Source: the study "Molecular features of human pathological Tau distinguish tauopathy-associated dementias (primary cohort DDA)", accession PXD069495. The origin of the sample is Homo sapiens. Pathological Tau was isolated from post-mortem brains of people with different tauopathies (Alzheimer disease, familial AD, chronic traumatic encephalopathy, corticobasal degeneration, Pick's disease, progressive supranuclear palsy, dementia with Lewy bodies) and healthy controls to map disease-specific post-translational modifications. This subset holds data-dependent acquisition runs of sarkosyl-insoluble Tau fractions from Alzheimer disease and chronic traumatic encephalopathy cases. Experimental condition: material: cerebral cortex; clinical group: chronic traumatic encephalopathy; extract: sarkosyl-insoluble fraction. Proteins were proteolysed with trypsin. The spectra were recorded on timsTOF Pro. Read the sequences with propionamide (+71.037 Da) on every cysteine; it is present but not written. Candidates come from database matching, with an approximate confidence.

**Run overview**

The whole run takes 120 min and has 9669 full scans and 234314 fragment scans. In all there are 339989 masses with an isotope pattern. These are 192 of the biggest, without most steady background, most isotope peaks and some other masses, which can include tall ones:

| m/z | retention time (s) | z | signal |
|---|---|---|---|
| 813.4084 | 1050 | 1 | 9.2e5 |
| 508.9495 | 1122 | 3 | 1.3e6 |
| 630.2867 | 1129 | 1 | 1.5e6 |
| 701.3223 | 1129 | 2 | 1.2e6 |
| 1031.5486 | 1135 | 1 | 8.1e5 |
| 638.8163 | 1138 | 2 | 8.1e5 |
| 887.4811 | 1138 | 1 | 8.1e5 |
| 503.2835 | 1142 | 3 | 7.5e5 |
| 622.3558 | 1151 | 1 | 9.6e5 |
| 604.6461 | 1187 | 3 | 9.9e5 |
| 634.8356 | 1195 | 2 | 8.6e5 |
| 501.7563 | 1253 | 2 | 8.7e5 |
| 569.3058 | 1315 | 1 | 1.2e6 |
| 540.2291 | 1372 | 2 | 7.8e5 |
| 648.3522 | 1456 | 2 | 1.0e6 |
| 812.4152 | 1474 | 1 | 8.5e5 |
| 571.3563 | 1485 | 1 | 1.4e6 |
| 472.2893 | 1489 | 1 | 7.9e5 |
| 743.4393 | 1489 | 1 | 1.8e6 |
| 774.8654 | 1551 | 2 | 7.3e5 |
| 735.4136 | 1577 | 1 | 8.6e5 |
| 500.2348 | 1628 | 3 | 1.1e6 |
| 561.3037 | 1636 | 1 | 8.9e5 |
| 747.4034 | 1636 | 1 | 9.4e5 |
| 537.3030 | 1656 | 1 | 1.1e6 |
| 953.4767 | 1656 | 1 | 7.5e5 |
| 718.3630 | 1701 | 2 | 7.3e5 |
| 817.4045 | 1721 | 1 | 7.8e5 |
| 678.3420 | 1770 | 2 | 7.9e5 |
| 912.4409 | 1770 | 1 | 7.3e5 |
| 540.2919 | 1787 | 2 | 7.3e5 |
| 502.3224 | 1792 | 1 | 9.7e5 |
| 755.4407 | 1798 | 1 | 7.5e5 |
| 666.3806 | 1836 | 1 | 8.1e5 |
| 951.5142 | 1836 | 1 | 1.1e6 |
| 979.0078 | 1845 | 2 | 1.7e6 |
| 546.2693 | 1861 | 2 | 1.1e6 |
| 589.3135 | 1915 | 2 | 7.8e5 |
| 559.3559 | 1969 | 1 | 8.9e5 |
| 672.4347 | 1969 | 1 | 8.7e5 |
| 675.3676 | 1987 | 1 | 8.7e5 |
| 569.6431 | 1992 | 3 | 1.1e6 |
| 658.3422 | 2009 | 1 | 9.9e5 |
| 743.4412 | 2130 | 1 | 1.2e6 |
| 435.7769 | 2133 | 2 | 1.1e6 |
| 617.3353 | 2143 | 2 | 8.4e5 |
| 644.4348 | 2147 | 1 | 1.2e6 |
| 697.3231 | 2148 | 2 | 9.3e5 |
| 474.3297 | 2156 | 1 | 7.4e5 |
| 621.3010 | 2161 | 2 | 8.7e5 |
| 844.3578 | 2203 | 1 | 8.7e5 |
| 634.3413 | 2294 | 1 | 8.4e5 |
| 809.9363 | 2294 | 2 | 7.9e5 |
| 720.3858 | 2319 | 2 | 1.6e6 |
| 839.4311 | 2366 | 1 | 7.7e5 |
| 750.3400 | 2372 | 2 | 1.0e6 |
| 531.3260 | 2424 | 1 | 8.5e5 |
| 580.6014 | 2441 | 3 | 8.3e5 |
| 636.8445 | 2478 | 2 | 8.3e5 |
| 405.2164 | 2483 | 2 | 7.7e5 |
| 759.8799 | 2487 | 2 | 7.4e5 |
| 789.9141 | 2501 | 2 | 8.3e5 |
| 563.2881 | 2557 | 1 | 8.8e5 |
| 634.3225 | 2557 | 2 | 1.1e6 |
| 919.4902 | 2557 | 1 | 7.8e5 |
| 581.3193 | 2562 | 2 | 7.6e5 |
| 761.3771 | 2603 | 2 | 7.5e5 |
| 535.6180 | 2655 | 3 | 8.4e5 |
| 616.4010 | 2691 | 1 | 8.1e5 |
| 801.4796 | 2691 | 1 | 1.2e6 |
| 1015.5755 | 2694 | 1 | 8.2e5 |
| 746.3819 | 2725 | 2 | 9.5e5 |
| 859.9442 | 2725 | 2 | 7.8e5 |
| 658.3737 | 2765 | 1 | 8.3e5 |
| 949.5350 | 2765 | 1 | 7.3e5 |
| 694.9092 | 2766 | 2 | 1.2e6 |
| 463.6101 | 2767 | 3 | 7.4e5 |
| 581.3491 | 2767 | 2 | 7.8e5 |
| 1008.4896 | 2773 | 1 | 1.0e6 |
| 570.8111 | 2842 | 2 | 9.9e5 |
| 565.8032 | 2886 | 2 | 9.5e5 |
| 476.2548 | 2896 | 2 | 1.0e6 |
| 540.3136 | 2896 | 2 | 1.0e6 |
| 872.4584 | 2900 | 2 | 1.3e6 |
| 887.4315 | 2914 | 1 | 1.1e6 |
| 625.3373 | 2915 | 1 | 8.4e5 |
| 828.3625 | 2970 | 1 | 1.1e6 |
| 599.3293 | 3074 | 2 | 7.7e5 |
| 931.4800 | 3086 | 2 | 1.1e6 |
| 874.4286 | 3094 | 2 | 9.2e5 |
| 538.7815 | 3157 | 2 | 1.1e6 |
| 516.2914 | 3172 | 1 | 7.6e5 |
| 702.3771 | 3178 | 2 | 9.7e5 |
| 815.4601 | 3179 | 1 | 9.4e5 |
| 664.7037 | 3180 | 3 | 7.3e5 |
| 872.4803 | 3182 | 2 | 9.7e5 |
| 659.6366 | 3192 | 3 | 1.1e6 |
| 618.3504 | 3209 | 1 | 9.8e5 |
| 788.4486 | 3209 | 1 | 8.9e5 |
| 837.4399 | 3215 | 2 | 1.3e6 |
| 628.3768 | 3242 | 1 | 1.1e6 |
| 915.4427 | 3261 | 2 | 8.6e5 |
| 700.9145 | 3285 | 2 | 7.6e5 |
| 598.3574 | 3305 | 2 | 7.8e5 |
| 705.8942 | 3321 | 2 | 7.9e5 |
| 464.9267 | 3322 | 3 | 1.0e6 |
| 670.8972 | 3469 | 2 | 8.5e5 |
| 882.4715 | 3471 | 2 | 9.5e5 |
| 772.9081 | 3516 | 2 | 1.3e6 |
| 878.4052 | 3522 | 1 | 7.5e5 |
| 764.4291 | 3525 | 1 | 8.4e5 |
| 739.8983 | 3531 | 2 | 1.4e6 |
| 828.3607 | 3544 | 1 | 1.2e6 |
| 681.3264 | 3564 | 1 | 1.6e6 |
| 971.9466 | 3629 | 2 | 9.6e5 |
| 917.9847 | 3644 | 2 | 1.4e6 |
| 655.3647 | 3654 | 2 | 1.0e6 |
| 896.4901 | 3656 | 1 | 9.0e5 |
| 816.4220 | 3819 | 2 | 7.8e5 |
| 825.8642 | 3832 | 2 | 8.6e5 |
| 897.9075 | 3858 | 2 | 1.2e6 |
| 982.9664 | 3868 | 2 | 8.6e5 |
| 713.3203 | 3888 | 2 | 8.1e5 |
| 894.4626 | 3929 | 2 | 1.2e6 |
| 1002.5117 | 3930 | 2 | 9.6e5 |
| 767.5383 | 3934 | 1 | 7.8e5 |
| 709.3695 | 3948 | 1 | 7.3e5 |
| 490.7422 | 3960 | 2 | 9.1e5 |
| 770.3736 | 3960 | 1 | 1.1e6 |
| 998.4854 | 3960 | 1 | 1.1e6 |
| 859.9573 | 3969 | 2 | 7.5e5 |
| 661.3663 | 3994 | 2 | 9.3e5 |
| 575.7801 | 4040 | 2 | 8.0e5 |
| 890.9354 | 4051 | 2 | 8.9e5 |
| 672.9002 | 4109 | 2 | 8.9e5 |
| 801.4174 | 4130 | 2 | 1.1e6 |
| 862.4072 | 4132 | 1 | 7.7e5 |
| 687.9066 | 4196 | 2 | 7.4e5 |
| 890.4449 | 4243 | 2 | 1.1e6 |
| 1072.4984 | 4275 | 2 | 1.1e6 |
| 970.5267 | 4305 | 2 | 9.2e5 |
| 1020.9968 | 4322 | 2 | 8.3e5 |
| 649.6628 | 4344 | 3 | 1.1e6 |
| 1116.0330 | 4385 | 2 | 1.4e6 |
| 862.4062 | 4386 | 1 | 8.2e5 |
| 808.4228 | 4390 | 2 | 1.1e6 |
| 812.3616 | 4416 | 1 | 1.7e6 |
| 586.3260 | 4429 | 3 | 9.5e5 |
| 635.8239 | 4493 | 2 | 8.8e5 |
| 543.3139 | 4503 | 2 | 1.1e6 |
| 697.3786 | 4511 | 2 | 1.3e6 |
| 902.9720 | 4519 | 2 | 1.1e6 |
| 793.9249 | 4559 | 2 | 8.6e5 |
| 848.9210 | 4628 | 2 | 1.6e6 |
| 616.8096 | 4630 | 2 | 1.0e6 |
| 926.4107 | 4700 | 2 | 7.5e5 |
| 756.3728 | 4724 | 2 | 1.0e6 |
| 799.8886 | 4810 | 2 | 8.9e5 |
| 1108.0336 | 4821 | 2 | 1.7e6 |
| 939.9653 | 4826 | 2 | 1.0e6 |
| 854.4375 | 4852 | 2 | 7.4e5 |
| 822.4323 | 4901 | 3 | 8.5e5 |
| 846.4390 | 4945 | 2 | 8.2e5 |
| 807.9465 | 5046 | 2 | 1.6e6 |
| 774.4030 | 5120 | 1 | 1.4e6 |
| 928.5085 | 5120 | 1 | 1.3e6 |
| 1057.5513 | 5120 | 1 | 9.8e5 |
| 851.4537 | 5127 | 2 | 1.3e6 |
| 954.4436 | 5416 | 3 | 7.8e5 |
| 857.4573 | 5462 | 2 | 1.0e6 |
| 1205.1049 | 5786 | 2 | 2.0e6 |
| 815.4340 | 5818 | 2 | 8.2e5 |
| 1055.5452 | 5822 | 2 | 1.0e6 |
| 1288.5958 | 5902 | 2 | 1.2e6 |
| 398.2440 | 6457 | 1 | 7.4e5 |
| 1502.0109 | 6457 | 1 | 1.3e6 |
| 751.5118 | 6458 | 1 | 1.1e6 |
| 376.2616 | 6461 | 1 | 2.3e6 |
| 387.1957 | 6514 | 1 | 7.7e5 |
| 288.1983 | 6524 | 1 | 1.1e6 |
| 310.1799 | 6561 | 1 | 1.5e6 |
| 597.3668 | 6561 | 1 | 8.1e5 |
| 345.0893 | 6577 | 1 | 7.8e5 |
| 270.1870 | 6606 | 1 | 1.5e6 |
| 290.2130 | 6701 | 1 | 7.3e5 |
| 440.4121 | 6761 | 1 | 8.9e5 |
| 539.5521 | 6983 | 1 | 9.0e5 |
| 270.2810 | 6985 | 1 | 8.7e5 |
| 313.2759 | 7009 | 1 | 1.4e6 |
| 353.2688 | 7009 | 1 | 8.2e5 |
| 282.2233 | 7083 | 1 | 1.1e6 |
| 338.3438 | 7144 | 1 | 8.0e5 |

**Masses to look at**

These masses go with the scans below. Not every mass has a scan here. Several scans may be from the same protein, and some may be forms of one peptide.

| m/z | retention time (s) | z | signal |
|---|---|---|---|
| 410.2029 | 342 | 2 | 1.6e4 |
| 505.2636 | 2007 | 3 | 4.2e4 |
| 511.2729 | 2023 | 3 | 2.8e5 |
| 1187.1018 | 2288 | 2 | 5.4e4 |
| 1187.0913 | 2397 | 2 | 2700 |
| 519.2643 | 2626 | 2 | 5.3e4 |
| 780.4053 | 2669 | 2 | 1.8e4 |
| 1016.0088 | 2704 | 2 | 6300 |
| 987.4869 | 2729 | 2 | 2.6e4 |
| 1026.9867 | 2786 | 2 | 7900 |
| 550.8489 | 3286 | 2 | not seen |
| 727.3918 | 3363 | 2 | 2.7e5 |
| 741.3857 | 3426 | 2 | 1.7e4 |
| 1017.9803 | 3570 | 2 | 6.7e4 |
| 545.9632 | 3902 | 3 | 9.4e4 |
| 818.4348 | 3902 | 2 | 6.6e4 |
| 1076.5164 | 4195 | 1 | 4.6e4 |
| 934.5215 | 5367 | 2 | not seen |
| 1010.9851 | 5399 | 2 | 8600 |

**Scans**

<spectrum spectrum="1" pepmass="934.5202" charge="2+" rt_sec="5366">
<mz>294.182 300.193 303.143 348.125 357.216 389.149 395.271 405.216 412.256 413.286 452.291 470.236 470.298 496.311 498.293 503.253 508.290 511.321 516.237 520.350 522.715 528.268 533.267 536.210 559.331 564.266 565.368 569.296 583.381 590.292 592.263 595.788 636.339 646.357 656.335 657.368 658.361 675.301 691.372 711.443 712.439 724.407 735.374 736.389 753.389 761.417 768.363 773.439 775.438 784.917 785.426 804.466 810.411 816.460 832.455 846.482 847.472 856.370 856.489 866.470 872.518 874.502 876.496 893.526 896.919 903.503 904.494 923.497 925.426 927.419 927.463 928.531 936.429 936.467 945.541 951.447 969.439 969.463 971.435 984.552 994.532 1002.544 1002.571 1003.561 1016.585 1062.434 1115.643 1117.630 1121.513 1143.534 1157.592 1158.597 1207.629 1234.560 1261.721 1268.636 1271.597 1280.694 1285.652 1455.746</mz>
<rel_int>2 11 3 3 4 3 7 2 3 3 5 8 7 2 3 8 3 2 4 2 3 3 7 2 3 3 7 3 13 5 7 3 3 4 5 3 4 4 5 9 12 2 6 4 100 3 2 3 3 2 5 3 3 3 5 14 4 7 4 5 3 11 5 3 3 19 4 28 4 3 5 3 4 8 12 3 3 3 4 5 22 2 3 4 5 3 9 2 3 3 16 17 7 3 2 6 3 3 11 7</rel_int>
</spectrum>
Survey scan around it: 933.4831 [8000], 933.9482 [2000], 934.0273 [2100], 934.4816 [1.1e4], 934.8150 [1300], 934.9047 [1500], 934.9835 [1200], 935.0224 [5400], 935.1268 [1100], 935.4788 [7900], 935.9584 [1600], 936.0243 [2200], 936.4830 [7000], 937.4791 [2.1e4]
ID: SLVIGLQYAGIPSVNSLH
Conf.: secure
Source protein: Synapsin-1 (SYN1, P17600)
What each peak is: {"b3": 300.193, "internal LQY": 405.216, "internal IGLQ": 412.256, "b5-H2O": 452.291, "y4": 470.236, "b5": 470.298, "b6-H2O": 565.368, "b6": 583.381, "y6": 656.335, "b7": 711.443, "y7-H2O": 735.374, "y7": 753.389, "y15++": 784.917, "b8-H2O": 856.489, "y8": 866.470, "b8": 874.502, "y9": 923.497, "b9": 945.541, "b10-H2O": 984.552, "y10": 994.532, "b10": 1002.571, "b11": 1115.643, "y11": 1157.592, "y11 isotope": 1158.597, "y12-NH3": 1268.636, "y12": 1285.652, "y14": 1455.746}

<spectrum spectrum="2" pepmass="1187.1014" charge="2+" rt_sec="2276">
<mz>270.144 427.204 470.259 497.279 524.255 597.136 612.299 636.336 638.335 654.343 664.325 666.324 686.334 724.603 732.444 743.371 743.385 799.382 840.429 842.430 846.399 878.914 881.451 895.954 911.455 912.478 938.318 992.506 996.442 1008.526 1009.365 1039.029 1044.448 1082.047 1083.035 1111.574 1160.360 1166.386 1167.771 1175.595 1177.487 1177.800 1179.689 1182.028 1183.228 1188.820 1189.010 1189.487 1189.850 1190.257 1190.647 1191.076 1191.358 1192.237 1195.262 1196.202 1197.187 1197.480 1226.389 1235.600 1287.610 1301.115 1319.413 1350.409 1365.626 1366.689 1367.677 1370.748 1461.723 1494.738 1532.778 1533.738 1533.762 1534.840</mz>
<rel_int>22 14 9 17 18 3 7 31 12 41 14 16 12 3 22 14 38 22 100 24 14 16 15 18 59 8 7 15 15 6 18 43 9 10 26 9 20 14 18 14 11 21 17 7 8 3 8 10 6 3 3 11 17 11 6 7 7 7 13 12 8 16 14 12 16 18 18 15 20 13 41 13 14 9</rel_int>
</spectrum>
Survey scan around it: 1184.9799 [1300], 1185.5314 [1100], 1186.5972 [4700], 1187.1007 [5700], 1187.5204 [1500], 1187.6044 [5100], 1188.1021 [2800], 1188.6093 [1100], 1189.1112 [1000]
ID: LPSPTSAPQQPASQ[Deamidated]AAPPTQGQGR
Conf.: uncertain
Source protein: Synapsin-1 (SYN1, P17600), if the peptide is right
What each peak is: {"b7-H2O": 636.336, "b7": 654.343, "y7": 743.385, "y8": 840.429, "y18++": 895.954, "y9": 911.455, "y22++": 1082.047, "y11": 1111.574, "b12": 1175.595, "y14": 1366.689, "y15": 1494.738, "b16": 1533.762}

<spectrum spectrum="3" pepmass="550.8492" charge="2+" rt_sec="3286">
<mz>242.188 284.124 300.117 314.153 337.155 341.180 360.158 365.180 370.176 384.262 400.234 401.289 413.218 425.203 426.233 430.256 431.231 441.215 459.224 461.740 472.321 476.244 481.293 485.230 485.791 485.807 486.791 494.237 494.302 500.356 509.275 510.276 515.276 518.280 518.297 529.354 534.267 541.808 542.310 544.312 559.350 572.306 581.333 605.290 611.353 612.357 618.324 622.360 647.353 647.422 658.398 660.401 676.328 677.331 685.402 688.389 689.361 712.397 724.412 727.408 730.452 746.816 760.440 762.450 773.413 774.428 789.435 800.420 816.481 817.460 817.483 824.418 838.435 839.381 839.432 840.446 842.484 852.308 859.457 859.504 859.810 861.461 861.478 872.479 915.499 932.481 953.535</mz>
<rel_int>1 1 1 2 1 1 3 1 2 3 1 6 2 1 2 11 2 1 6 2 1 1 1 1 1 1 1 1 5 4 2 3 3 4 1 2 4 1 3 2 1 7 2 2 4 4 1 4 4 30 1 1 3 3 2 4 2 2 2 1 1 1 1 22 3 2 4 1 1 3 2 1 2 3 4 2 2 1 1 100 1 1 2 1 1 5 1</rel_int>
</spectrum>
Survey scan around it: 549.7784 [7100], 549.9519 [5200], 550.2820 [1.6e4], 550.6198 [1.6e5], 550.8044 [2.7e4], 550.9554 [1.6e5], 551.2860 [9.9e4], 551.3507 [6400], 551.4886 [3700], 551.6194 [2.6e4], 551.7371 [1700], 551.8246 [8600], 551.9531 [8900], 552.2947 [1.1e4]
ID: LKPDFVLIR
Conf.: secure
Source protein: Synapsin-1 (SYN1, P17600)
What each peak is: {"b2": 242.188, "internal KPD": 341.180, "internal PDF": 360.158, "y3-NH3": 384.262, "y3": 401.289, "y7++": 430.256, "internal PDFV": 459.224, "y8-NH3++": 485.791, "y8++": 494.302, "y4": 500.356, "internal PDFVL": 572.306, "y5": 647.422, "y6": 762.450, "y7-NH3": 842.484, "y7": 859.504}

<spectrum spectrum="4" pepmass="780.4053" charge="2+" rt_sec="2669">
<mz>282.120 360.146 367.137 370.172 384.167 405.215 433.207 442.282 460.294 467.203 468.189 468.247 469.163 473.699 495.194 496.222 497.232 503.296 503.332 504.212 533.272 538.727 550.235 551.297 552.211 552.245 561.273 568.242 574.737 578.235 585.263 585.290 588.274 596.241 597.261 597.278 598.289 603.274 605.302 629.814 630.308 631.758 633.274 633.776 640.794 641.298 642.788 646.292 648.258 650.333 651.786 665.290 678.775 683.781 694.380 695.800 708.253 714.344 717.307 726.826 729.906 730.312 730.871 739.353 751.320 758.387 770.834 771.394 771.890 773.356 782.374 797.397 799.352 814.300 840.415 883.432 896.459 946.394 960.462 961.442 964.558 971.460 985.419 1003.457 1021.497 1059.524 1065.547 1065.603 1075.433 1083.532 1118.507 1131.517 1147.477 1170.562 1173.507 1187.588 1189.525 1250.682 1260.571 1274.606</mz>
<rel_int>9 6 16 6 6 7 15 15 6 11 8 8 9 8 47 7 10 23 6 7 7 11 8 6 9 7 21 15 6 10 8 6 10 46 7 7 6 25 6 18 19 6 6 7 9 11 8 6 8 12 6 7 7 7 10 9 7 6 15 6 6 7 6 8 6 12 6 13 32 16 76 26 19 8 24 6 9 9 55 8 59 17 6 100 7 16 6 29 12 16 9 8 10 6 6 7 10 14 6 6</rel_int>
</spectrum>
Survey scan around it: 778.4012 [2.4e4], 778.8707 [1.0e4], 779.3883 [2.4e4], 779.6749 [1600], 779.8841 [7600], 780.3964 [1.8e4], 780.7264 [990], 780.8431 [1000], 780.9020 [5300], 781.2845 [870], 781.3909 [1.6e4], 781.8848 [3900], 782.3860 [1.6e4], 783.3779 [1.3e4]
ID: GS[Formyl]HGQTPSPGALPLGR
Conf.: outside chance
Also possible: [Formyl]-GSHGQTPSPGALPLGR - outside chance
Source protein: Synapsin-1 (SYN1, P17600), if the peptide is right
What each peak is, assuming the first: {"a3": 282.120, "b4": 367.137, "y4": 442.282, "a5": 467.203, "b5": 495.194, "b6-H2O": 578.235, "b6": 596.241, "y14++": 694.380, "prec-H2O++": 771.394, "prec-NH3++": 771.890, "y10": 964.558, "y11": 1065.603, "b12": 1118.507, "y13": 1250.682}

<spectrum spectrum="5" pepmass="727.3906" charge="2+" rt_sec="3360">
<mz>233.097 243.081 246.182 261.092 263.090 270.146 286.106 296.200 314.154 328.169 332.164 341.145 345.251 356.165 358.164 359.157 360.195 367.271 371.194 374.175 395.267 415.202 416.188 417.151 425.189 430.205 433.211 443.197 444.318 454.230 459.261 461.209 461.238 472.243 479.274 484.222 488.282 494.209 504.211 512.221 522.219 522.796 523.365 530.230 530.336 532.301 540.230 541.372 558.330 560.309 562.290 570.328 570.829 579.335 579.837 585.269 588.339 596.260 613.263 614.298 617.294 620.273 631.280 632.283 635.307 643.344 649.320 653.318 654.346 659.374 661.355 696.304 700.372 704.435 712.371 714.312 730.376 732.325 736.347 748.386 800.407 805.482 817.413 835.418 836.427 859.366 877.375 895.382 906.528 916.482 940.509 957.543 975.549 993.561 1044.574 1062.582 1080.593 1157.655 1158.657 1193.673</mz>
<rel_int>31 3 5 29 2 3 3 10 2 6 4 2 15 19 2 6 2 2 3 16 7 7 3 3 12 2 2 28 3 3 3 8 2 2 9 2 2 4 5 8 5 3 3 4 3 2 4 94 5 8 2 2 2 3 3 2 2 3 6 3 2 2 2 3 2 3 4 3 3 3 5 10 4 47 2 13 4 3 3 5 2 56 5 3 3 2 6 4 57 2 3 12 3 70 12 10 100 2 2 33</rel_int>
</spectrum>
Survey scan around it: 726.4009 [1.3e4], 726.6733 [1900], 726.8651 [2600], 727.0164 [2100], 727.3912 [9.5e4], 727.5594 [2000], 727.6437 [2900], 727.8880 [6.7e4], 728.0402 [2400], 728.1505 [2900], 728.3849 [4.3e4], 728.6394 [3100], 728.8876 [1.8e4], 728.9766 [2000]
ID: EMLSSTTYPVVVK
Conf.: secure
Source protein: Synapsin-1 (SYN1, P17600)
What each peak is: {"a2": 233.097, "b2-H2O": 243.081, "y2": 246.182, "b2": 261.092, "internal MLS-H2O": 314.154, "internal MLS": 332.164, "y3": 345.251, "b3-H2O": 356.165, "internal YPV": 360.195, "b3": 374.175, "internal PVVV": 395.267, "a4": 433.211, "b4-H2O": 443.197, "y4": 444.318, "internal YPVV": 459.261, "b4": 461.209, "internal TYPV": 461.238, "y9-H2O++": 488.282, "b5-H2O": 530.230, "y5": 541.372, "y11-H2O++": 588.339, "b6-H2O": 631.280, "y12-NH3++": 654.346, "y6": 704.435, "b7-H2O": 732.325, "y7": 805.482, "b8-H2O": 895.382, "y8": 906.528, "y9-H2O": 975.549, "y9": 993.561, "y10-H2O": 1062.582, "y10": 1080.593, "y11": 1193.673}

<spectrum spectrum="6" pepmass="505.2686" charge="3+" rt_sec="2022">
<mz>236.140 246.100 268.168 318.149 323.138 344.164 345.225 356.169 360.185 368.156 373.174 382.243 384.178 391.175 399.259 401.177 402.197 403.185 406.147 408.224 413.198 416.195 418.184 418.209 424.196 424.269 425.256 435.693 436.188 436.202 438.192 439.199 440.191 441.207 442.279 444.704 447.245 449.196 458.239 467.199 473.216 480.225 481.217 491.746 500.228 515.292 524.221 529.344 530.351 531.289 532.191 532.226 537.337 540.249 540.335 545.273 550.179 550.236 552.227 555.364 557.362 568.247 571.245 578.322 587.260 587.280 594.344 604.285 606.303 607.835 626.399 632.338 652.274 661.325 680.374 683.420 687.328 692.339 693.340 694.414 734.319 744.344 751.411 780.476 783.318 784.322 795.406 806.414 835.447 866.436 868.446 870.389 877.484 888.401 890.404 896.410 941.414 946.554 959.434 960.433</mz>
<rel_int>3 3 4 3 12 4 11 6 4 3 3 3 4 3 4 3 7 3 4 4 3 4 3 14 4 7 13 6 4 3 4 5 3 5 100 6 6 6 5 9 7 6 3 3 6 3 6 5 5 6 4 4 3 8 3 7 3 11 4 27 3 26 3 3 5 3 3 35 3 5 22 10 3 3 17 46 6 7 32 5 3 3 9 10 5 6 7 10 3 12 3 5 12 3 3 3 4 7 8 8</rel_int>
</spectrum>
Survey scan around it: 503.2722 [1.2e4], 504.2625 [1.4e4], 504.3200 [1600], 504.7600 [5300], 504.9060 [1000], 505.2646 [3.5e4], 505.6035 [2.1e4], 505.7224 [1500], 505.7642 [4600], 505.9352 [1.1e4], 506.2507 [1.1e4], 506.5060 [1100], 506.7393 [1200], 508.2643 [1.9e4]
ID: GSHGQTPS[Dehydrated]PGALPLGR
Conf.: uncertain
Also possible: GSHGQT[Dehydrated]PSPGALPLGR - outside chance; GS[Dehydrated]HGQTPSPGALPLGR - outside chance
Source protein: Synapsin-1 (SYN1, P17600)
What each peak is, assuming the first: {"internal PLG": 268.168, "y3": 345.225, "b9++": 416.195, "internal HGQT": 424.196, "y4-H2O": 424.269, "y9++": 425.256, "b10-H2O++": 435.693, "b10-NH3++": 436.188, "y4": 442.279, "b10++": 444.704, "b5-H2O": 449.196, "b5": 467.199, "b11++": 480.225, "y11-H2O++": 515.292, "b6-H2O": 550.236, "y5": 555.364, "b6": 568.247, "y13-H2O++": 607.835, "y6": 626.399, "b15-H2O++": 661.325, "y7": 683.420, "b8": 734.319, "y8": 780.476, "b10-H2O": 870.389, "b10": 888.401, "b11-H2O": 941.414, "y10": 946.554, "b11": 959.434, "b11 isotope": 960.433}

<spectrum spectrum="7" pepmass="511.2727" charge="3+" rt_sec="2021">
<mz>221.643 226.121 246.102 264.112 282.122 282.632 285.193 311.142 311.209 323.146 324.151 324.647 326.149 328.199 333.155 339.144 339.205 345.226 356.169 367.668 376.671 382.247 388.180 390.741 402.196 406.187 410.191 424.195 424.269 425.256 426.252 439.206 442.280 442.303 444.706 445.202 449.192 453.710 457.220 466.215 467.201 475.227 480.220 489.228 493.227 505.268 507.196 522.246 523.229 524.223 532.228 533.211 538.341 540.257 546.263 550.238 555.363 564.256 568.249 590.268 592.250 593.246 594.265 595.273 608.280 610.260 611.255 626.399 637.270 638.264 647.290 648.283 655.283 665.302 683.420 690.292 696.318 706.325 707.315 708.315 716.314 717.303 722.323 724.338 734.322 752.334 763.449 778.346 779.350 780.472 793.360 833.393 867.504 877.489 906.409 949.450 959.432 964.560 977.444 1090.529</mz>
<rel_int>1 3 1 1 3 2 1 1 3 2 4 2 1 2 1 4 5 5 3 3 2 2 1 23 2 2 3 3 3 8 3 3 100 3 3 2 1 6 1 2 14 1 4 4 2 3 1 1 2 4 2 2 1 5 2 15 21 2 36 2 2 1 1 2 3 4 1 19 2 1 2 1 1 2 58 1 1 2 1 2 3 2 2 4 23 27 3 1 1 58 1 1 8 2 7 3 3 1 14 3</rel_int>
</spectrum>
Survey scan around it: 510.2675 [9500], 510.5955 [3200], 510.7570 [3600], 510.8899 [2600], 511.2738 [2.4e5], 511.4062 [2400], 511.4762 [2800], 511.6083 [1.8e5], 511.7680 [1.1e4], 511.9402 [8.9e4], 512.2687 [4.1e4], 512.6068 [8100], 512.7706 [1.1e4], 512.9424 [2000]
ID: GSHGQTPSPGALPLGR
Conf.: secure
Source protein: Synapsin-1 (SYN1, P17600)
What each peak is: {"y4++": 221.643, "internal PGA": 226.121, "b3-H2O": 264.112, "b3": 282.122, "internal HGQ": 323.146, "b7-H2O++": 324.151, "y3-NH3": 328.199, "b7++": 333.155, "b4": 339.144, "internal PGAL": 339.205, "y3": 345.226, "b8-H2O++": 367.668, "b8++": 376.671, "y8++": 390.741, "internal HGQT": 424.195, "y4-H2O": 424.269, "y4-NH3": 425.256, "a5": 439.206, "y4": 442.280, "b10-H2O++": 444.706, "b5-H2O": 449.192, "b10++": 453.710, "b5": 467.201, "b11-H2O++": 480.220, "b11++": 489.228, "prec-H2O+++": 505.268, "y5-NH3": 538.341, "a6": 540.257, "b6-H2O": 550.238, "y5": 555.363, "b6": 568.249, "y6": 626.399, "b7-H2O": 647.290, "b7-NH3": 648.283, "b7": 665.302, "y7": 683.420, "a8": 724.338, "b8-H2O": 734.322, "b8": 752.334, "y8-NH3": 763.449, "y8": 780.472, "y9": 867.504, "b10": 906.409, "a11": 949.450, "b11-H2O": 959.432, "y10": 964.560, "b11": 977.444, "b12": 1090.529}

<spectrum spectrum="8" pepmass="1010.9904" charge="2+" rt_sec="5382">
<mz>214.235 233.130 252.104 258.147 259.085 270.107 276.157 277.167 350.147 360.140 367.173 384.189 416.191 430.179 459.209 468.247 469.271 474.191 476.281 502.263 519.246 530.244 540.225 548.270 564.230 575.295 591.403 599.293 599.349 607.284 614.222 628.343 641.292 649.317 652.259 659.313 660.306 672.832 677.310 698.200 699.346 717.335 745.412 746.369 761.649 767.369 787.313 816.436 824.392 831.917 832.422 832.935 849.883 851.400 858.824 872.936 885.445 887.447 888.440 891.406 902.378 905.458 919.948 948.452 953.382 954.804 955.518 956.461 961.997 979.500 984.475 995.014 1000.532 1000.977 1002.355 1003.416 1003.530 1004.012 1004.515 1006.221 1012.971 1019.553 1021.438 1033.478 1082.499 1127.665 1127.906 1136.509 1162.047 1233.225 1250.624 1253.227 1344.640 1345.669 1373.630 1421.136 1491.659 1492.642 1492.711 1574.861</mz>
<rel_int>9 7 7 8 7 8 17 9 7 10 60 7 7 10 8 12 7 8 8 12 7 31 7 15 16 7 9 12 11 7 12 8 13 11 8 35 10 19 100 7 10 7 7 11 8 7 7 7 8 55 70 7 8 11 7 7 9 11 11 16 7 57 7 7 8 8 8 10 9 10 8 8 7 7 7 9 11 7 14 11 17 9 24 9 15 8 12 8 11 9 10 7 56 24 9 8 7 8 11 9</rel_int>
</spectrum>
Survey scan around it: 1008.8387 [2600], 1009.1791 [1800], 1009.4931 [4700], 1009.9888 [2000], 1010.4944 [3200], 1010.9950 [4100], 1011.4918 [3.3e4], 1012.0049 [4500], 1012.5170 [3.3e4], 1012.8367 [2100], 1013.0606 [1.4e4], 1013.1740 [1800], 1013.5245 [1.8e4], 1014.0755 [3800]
ID: LGTEEFPLIDQTFYPNH
Conf.: uncertain
Source protein: Synapsin-1 (SYN1, P17600), if the peptide is right
What each peak is: {"y3-NH3": 350.147, "internal TEE": 360.140, "y3": 367.173, "b5": 530.244, "a6": 649.317, "b6-H2O": 659.313, "y11++": 672.832, "b6": 677.310, "y12++": 746.369, "b8": 887.447, "b9": 1000.532, "y8-H2O": 1003.416, "y8": 1021.438, "y11": 1344.640}

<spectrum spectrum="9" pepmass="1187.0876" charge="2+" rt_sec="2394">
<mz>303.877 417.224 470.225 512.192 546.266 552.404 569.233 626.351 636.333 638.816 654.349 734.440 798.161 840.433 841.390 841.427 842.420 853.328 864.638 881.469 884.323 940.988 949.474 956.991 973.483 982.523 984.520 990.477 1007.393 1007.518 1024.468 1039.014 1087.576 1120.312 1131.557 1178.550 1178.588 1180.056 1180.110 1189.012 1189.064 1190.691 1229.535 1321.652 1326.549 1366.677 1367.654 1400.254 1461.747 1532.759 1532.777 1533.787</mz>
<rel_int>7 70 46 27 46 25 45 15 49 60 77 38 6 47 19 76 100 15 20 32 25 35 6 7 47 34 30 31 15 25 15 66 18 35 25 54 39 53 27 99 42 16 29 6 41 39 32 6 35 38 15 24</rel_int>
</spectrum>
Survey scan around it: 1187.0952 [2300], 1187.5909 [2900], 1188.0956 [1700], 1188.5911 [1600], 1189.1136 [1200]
ID: LPSPTSAPQQPASQAAPPTQ[Deamidated]GQGR
Conf.: uncertain
Also possible: LPSPTSAPQQPASQ[Deamidated]AAPPTQGQGR - outside chance
Source protein: Synapsin-1 (SYN1, P17600), if the peptide is right
What each peak is, assuming the first: {"y4": 417.224, "internal PSPTS": 470.225, "y5": 546.266, "a7": 626.351, "b7-H2O": 636.333, "b7": 654.349, "y8": 841.427, "b10": 1007.518, "prec-NH3++": 1178.588, "y14": 1366.677, "b15": 1461.747, "b16": 1532.777, "b16 isotope": 1533.787}

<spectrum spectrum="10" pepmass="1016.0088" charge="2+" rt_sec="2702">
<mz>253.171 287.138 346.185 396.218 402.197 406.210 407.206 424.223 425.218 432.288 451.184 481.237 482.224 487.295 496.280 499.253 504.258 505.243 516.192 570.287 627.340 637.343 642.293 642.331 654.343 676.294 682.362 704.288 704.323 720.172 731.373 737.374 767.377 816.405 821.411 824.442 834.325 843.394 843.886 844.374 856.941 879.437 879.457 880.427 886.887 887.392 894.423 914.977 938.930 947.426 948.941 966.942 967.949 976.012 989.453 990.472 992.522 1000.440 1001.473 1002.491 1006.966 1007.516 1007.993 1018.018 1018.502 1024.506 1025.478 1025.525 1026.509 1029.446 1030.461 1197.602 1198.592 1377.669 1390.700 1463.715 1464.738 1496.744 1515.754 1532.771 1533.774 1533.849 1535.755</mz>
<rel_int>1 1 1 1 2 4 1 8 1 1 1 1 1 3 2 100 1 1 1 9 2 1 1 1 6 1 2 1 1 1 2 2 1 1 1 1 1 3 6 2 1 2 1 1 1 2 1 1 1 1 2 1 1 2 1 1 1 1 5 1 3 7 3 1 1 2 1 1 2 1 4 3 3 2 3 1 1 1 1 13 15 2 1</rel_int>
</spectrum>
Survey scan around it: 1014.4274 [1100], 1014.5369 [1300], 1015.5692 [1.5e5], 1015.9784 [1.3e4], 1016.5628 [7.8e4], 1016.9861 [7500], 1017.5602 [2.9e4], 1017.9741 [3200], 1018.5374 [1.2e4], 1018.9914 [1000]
ID: LPSPTSAPQQPASQAAPPTQG
Conf.: probable
Source protein: Synapsin-1 (SYN1, P17600)
What each peak is: {"y3-H2O": 287.138, "y4": 402.197, "y5-H2O": 481.237, "y5-NH3": 482.224, "b5": 496.280, "y5": 499.253, "y6": 570.287, "b7": 654.343, "b9": 879.457, "b10-NH3": 990.472, "b10": 1007.516, "y11": 1024.506, "y14": 1377.669, "b14": 1390.700, "b16-NH3": 1515.754, "b16": 1532.771, "b16 isotope": 1533.774, "y16": 1535.755}

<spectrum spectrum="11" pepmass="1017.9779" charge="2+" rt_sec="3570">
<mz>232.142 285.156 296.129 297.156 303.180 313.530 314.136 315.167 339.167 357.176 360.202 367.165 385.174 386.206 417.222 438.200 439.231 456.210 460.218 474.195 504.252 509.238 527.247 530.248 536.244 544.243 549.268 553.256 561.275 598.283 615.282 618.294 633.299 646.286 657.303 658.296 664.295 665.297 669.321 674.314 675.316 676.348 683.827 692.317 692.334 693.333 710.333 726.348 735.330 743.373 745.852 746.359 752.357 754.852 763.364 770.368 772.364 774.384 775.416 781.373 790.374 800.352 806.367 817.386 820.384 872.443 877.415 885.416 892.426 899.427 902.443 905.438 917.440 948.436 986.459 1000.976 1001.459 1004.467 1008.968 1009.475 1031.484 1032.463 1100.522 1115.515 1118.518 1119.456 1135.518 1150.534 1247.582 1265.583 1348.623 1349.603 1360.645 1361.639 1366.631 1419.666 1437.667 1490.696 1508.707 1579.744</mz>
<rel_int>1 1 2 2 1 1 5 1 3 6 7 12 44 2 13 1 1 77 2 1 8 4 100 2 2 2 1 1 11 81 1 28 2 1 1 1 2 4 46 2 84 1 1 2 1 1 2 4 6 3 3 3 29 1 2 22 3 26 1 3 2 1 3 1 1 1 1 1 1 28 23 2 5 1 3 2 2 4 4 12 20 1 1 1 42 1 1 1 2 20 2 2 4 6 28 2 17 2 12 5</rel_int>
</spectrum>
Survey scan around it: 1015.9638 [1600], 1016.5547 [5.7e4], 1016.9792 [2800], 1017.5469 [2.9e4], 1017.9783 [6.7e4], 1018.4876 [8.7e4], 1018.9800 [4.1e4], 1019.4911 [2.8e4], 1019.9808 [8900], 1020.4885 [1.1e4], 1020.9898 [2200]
ID: [Gln->pyro-Glu]-QTTAAAAATFSEQVGGGSGGAGR
Conf.: secure
Source protein: Synapsin-1 (SYN1, P17600)
What each peak is: {"y2": 232.142, "internal QVG": 285.156, "b3-H2O": 296.129, "y3": 303.180, "b3": 314.136, "internal TAAA": 315.167, "a4": 357.176, "y4": 360.202, "b4-H2O": 367.165, "b4": 385.174, "y5": 417.222, "b5-H2O": 438.200, "b5": 456.210, "y6": 504.252, "b6-H2O": 509.238, "b6": 527.247, "y7-NH3": 544.243, "y7": 561.275, "b7": 598.283, "y8": 618.294, "y14++": 633.299, "y9-H2O": 657.303, "y9-NH3": 658.296, "b8": 669.321, "y9": 675.316, "y15++": 683.827, "y16-H2O++": 710.333, "y17-H2O++": 745.852, "y17-H2O++ isotope": 746.359, "b9-H2O": 752.357, "y17++": 754.852, "b9": 770.368, "y10": 774.384, "y18-H2O++": 781.373, "y18++": 790.374, "y19-NH3++": 817.386, "y11-NH3": 885.416, "b10-H2O": 899.427, "y11": 902.443, "b10": 917.440, "b11-H2O": 986.459, "b11": 1004.467, "prec-H2O++": 1008.968, "prec-NH3++": 1009.475, "y12": 1031.484, "y13-H2O": 1100.522, "b12-H2O": 1115.515, "y13": 1118.518, "y14-H2O": 1247.582, "y14": 1265.583, "y15-H2O": 1348.623, "y15-NH3": 1349.603, "b14": 1360.645, "b14 isotope": 1361.639, "y15": 1366.631, "y16-H2O": 1419.666, "y16": 1437.667, "y17-H2O": 1490.696, "y17": 1508.707, "y18": 1579.744}

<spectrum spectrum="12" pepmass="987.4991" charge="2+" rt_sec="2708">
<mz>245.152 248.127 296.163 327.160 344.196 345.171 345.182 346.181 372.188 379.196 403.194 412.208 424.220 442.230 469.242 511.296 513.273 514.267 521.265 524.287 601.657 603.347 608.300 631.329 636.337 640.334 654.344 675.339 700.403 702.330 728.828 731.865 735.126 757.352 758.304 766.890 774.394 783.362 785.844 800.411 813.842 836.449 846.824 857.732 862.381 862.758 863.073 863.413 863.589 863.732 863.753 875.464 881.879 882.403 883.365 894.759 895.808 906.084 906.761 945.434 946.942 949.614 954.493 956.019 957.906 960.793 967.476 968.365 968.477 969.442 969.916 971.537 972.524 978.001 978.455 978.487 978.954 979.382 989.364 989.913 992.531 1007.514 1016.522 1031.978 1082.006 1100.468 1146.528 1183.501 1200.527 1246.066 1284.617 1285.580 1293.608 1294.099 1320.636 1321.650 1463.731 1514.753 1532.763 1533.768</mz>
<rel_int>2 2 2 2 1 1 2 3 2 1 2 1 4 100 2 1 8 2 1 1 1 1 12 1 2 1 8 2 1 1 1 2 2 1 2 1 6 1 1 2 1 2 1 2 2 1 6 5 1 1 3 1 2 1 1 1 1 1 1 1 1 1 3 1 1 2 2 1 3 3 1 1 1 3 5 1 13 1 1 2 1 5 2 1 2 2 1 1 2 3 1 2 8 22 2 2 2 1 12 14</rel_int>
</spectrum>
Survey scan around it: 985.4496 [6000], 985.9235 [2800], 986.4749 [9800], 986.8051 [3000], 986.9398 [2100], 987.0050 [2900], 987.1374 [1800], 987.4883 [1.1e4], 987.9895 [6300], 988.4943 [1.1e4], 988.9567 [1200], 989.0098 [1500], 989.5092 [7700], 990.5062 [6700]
Against scan 10, this peptide measures about 57.02 Da lighter. The peaks in common include scan 10's b7, b10 and b16. Moved by the same mass: that scan's y4 to 345.182 (y3 here), y5 to 442.230 (y4 here), y6 to 513.273 (y5 here), y11 to 967.476 (y10 here), y14 to 1320.636 (y13 here).
ID: LPSPTSAPQQPASQAAPPTQ
Conf.: probable
Source protein: Synapsin-1 (SYN1, P17600)
What each peak is: {"y2": 248.127, "y3": 345.182, "y4-H2O": 424.220, "y4": 442.230, "y5": 513.273, "b7-H2O": 636.337, "b7": 654.344, "y10": 967.476, "prec-H2O++": 978.487, "b10": 1007.514, "y13": 1320.636, "y13 isotope": 1321.650, "b16-H2O": 1514.753, "b16": 1532.763, "b16 isotope": 1533.768}

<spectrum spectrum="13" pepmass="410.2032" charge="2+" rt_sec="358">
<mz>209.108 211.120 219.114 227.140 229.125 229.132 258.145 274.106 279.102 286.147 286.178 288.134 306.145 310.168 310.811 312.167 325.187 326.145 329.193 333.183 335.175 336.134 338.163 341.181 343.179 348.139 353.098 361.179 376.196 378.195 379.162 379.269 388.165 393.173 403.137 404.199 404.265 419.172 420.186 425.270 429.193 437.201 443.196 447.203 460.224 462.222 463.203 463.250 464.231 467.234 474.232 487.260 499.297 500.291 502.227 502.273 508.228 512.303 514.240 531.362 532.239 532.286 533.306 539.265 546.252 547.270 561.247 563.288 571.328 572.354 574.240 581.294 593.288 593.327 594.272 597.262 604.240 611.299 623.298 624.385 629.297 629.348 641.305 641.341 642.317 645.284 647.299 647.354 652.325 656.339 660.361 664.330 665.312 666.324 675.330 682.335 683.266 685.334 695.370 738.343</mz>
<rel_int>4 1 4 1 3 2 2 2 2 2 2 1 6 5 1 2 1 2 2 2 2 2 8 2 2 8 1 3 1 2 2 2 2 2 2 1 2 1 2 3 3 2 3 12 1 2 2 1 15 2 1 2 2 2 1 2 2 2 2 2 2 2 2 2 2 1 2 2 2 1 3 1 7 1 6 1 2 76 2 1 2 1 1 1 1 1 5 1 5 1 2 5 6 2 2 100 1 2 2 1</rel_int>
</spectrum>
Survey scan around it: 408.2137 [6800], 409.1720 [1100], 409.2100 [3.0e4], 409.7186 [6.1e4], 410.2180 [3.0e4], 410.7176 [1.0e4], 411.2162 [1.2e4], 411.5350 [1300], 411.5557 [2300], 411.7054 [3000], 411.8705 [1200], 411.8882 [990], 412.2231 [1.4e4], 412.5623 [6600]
ID: HAFSMAR
Conf.: secure
Source protein: Synapsin-1 (SYN1, P17600)
What each peak is: {"internal AF": 219.114, "y2-NH3": 229.132, "internal AFS-H2O": 288.134, "internal AFS": 306.145, "b3-H2O": 338.163, "b4": 443.196, "y4-NH3": 447.203, "y4": 464.231, "a5": 546.252, "b5": 574.240, "y5-H2O": 593.288, "y5-NH3": 594.272, "y5": 611.299, "b6": 645.284, "y6-H2O": 664.330, "y6-NH3": 665.312, "y6": 682.335}

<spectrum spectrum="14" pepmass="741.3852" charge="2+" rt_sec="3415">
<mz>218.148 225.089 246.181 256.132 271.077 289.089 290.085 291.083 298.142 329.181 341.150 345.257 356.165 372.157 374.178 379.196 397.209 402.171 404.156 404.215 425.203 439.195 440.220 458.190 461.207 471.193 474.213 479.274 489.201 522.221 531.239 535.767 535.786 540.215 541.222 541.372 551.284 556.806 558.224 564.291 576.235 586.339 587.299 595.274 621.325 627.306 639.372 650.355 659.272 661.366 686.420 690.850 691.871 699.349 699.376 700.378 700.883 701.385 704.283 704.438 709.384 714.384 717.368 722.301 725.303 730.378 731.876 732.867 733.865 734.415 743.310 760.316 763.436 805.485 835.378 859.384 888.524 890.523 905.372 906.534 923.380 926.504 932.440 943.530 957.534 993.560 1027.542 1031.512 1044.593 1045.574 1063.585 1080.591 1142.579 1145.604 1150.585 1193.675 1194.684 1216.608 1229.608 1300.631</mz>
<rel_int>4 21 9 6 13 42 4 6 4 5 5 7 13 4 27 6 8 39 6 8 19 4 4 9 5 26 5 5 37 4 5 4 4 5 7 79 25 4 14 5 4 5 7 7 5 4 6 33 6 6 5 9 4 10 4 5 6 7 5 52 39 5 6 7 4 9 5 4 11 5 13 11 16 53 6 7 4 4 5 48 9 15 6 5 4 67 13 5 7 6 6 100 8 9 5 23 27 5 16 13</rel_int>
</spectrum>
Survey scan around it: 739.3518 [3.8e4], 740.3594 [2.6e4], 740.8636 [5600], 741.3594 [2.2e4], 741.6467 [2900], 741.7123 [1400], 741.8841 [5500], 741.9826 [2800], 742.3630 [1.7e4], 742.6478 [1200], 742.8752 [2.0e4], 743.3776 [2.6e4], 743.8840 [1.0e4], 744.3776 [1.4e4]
Against scan 5, the neutral mass is about 27.99 Da heavier. Shared peaks include that scan's y2, y5, y6, y7, y8, y9, y10 and y11. Moved by the same mass: that scan's b2 to 289.089, b3 to 402.171, b4 to 489.201.
ID: [Formyl]-EMLSSTTYPVVVK
Conf.: probable
Source protein: Synapsin-1 (SYN1, P17600)
What each peak is: {"y2": 246.181, "b2-H2O": 271.077, "b2": 289.089, "a3": 374.178, "b3": 402.171, "a4": 461.207, "b4-H2O": 471.193, "b4": 489.201, "y5": 541.372, "b5-H2O": 558.224, "b5": 576.235, "b6-H2O": 659.272, "y6": 704.438, "prec-NH3++": 732.867, "b7-H2O": 760.316, "y7": 805.485, "y8-H2O": 888.524, "y8": 906.534, "b8-H2O": 923.380, "y9": 993.560, "y10-NH3": 1063.585, "y10": 1080.591, "y11": 1193.675, "y11 isotope": 1194.684}

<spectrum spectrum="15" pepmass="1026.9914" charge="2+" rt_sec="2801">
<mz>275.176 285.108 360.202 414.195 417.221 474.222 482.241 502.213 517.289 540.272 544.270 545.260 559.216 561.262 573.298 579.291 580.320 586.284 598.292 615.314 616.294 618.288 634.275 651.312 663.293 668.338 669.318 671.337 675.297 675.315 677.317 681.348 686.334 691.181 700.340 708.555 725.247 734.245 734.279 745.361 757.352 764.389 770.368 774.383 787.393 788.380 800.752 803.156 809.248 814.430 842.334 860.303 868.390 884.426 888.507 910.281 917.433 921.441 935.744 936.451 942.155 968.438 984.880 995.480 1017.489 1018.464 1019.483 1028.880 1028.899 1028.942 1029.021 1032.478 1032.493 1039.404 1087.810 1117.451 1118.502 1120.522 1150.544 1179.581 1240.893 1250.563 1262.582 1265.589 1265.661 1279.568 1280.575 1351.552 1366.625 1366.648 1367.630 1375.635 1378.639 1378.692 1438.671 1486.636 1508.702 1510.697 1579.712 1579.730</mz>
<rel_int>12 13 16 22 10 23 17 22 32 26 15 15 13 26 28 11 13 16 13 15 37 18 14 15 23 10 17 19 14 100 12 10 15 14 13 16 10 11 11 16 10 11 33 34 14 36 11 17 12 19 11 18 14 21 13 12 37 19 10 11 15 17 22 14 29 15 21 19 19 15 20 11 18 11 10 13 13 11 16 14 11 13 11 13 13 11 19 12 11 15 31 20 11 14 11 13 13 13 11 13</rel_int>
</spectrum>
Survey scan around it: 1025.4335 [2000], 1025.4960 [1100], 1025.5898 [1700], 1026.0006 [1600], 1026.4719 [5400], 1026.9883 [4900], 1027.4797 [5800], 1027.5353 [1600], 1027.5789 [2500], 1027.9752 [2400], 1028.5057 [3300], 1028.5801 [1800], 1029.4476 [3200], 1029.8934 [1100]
ID: QTTAAAAATFSEQVGGGSGGAGR via the M+1 peak
Conf.: probable
Source protein: Synapsin-1 (SYN1, P17600)
What each peak is: {"y4": 360.202, "internal EQVG": 414.195, "y5": 417.221, "b6": 544.270, "b7-NH3": 598.292, "b7": 615.314, "y8": 618.288, "b8-H2O": 668.338, "b8-NH3": 669.318, "y9": 675.315, "b8": 686.334, "y10-NH3": 757.352, "b9-NH3": 770.368, "y10": 774.383, "b9": 787.393, "y11-H2O": 884.426, "b10-NH3": 917.433, "prec-H2O++": 1017.489, "y13": 1118.502, "b12": 1150.544, "y14": 1265.589, "y15": 1366.625, "y15 isotope": 1367.630, "y17": 1508.702, "y18": 1579.730}

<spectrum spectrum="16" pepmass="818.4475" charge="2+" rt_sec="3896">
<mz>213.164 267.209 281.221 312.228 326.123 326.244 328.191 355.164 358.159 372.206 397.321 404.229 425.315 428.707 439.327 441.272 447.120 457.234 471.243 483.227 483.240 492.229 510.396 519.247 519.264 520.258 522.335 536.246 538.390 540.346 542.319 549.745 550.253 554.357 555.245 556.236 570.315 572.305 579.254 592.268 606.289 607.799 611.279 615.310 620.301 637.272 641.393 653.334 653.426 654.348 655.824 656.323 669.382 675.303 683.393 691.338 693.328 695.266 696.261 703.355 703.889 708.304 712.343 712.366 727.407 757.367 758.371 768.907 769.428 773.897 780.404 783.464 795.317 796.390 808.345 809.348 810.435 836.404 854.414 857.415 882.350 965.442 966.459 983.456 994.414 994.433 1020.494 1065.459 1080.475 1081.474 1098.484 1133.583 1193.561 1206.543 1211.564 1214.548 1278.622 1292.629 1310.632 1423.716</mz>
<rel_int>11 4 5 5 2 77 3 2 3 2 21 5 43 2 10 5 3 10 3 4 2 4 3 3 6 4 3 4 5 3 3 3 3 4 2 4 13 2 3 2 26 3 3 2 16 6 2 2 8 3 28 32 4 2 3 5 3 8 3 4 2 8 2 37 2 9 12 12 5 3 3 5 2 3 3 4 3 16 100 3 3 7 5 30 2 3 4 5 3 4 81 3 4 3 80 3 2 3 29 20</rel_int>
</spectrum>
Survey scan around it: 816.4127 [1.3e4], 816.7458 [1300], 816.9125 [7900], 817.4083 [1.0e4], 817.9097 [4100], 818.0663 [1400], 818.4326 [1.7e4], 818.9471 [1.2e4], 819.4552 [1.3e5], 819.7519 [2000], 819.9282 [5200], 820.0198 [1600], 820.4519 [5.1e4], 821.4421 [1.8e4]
ID: VLLVIDEPHTDWAK
Conf.: secure
Source protein: Synapsin-1 (SYN1, P17600)
What each peak is: {"b3": 326.244, "internal IDE": 358.159, "y3": 404.229, "b4": 425.315, "internal LLVI": 439.327, "internal LVID": 441.272, "y8-H2O++": 483.227, "y8++": 492.229, "y4": 519.264, "b5": 538.390, "y9++": 549.745, "y10++": 606.289, "y5": 620.301, "internal PHTDW": 637.272, "b6": 653.426, "y11++": 655.824, "y11++ isotope": 656.323, "y12-H2O++": 703.355, "y12++": 712.366, "y6": 757.367, "y13++": 768.907, "y7-H2O": 836.404, "y7": 854.414, "y8-H2O": 965.442, "y8": 983.456, "y9-H2O": 1080.475, "y9-NH3": 1081.474, "y9": 1098.484, "y10-H2O": 1193.561, "y10": 1211.564, "y11-H2O": 1292.629, "y11": 1310.632, "y12": 1423.716}

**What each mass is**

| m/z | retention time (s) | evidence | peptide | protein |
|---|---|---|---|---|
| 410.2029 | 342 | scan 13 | HAFSMAR | SYN1 |
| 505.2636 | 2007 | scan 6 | GSHGQTPS[Dehydrated]PGALPLGR (site uncertain) | SYN1 |
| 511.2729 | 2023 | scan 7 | GSHGQTPSPGALPLGR | SYN1 |
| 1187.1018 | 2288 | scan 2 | LPSPTSAPQQPASQ[Deamidated]AAPPTQGQGR (only a guess) | SYN1, if the peptide is right |
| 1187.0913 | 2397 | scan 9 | LPSPTSAPQQPASQAAPPTQ[Deamidated]GQGR (only a guess) | SYN1, if the peptide is right |
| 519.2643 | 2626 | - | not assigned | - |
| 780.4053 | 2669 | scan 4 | GS[Formyl]HGQTPSPGALPLGR (only a guess) | SYN1, if the peptide is right |
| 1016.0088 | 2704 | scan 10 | LPSPTSAPQQPASQAAPPTQG | SYN1 |
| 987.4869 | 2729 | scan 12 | LPSPTSAPQQPASQAAPPTQ | SYN1 |
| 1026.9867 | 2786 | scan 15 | QTTAAAAATFSEQVGGGSGGAGR via the M+1 peak | SYN1 |
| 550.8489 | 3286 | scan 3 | LKPDFVLIR | SYN1 |
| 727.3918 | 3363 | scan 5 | EMLSSTTYPVVVK | SYN1 |
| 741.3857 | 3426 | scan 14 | [Formyl]-EMLSSTTYPVVVK | SYN1 |
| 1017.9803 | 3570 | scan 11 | [Gln->pyro-Glu]-QTTAAAAATFSEQVGGGSGGAGR | SYN1 |
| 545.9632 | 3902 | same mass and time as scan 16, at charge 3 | VLLVIDEPHTDWAK | SYN1 |
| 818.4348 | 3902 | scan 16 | VLLVIDEPHTDWAK | SYN1 |
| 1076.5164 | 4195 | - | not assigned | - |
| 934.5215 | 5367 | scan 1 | SLVIGLQYAGIPSVNSLH | SYN1 |
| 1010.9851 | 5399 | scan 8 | LGTEEFPLIDQTFYPNH (uncertain) | SYN1, if the peptide is right |

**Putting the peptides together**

- Scans 1, 3, 5, 6, 7, 10, 11, 12, 13, 14, 15 and 16: 9 peptides of Synapsin-1 (SYN1, P17600). These scans cover residues 86-108, 115-128, 178-186, 188-194, 200-217, 257-269, 431-446 and 508-528 of its 705 residues. Scans 2, 4, 8 and 9 may belong here too.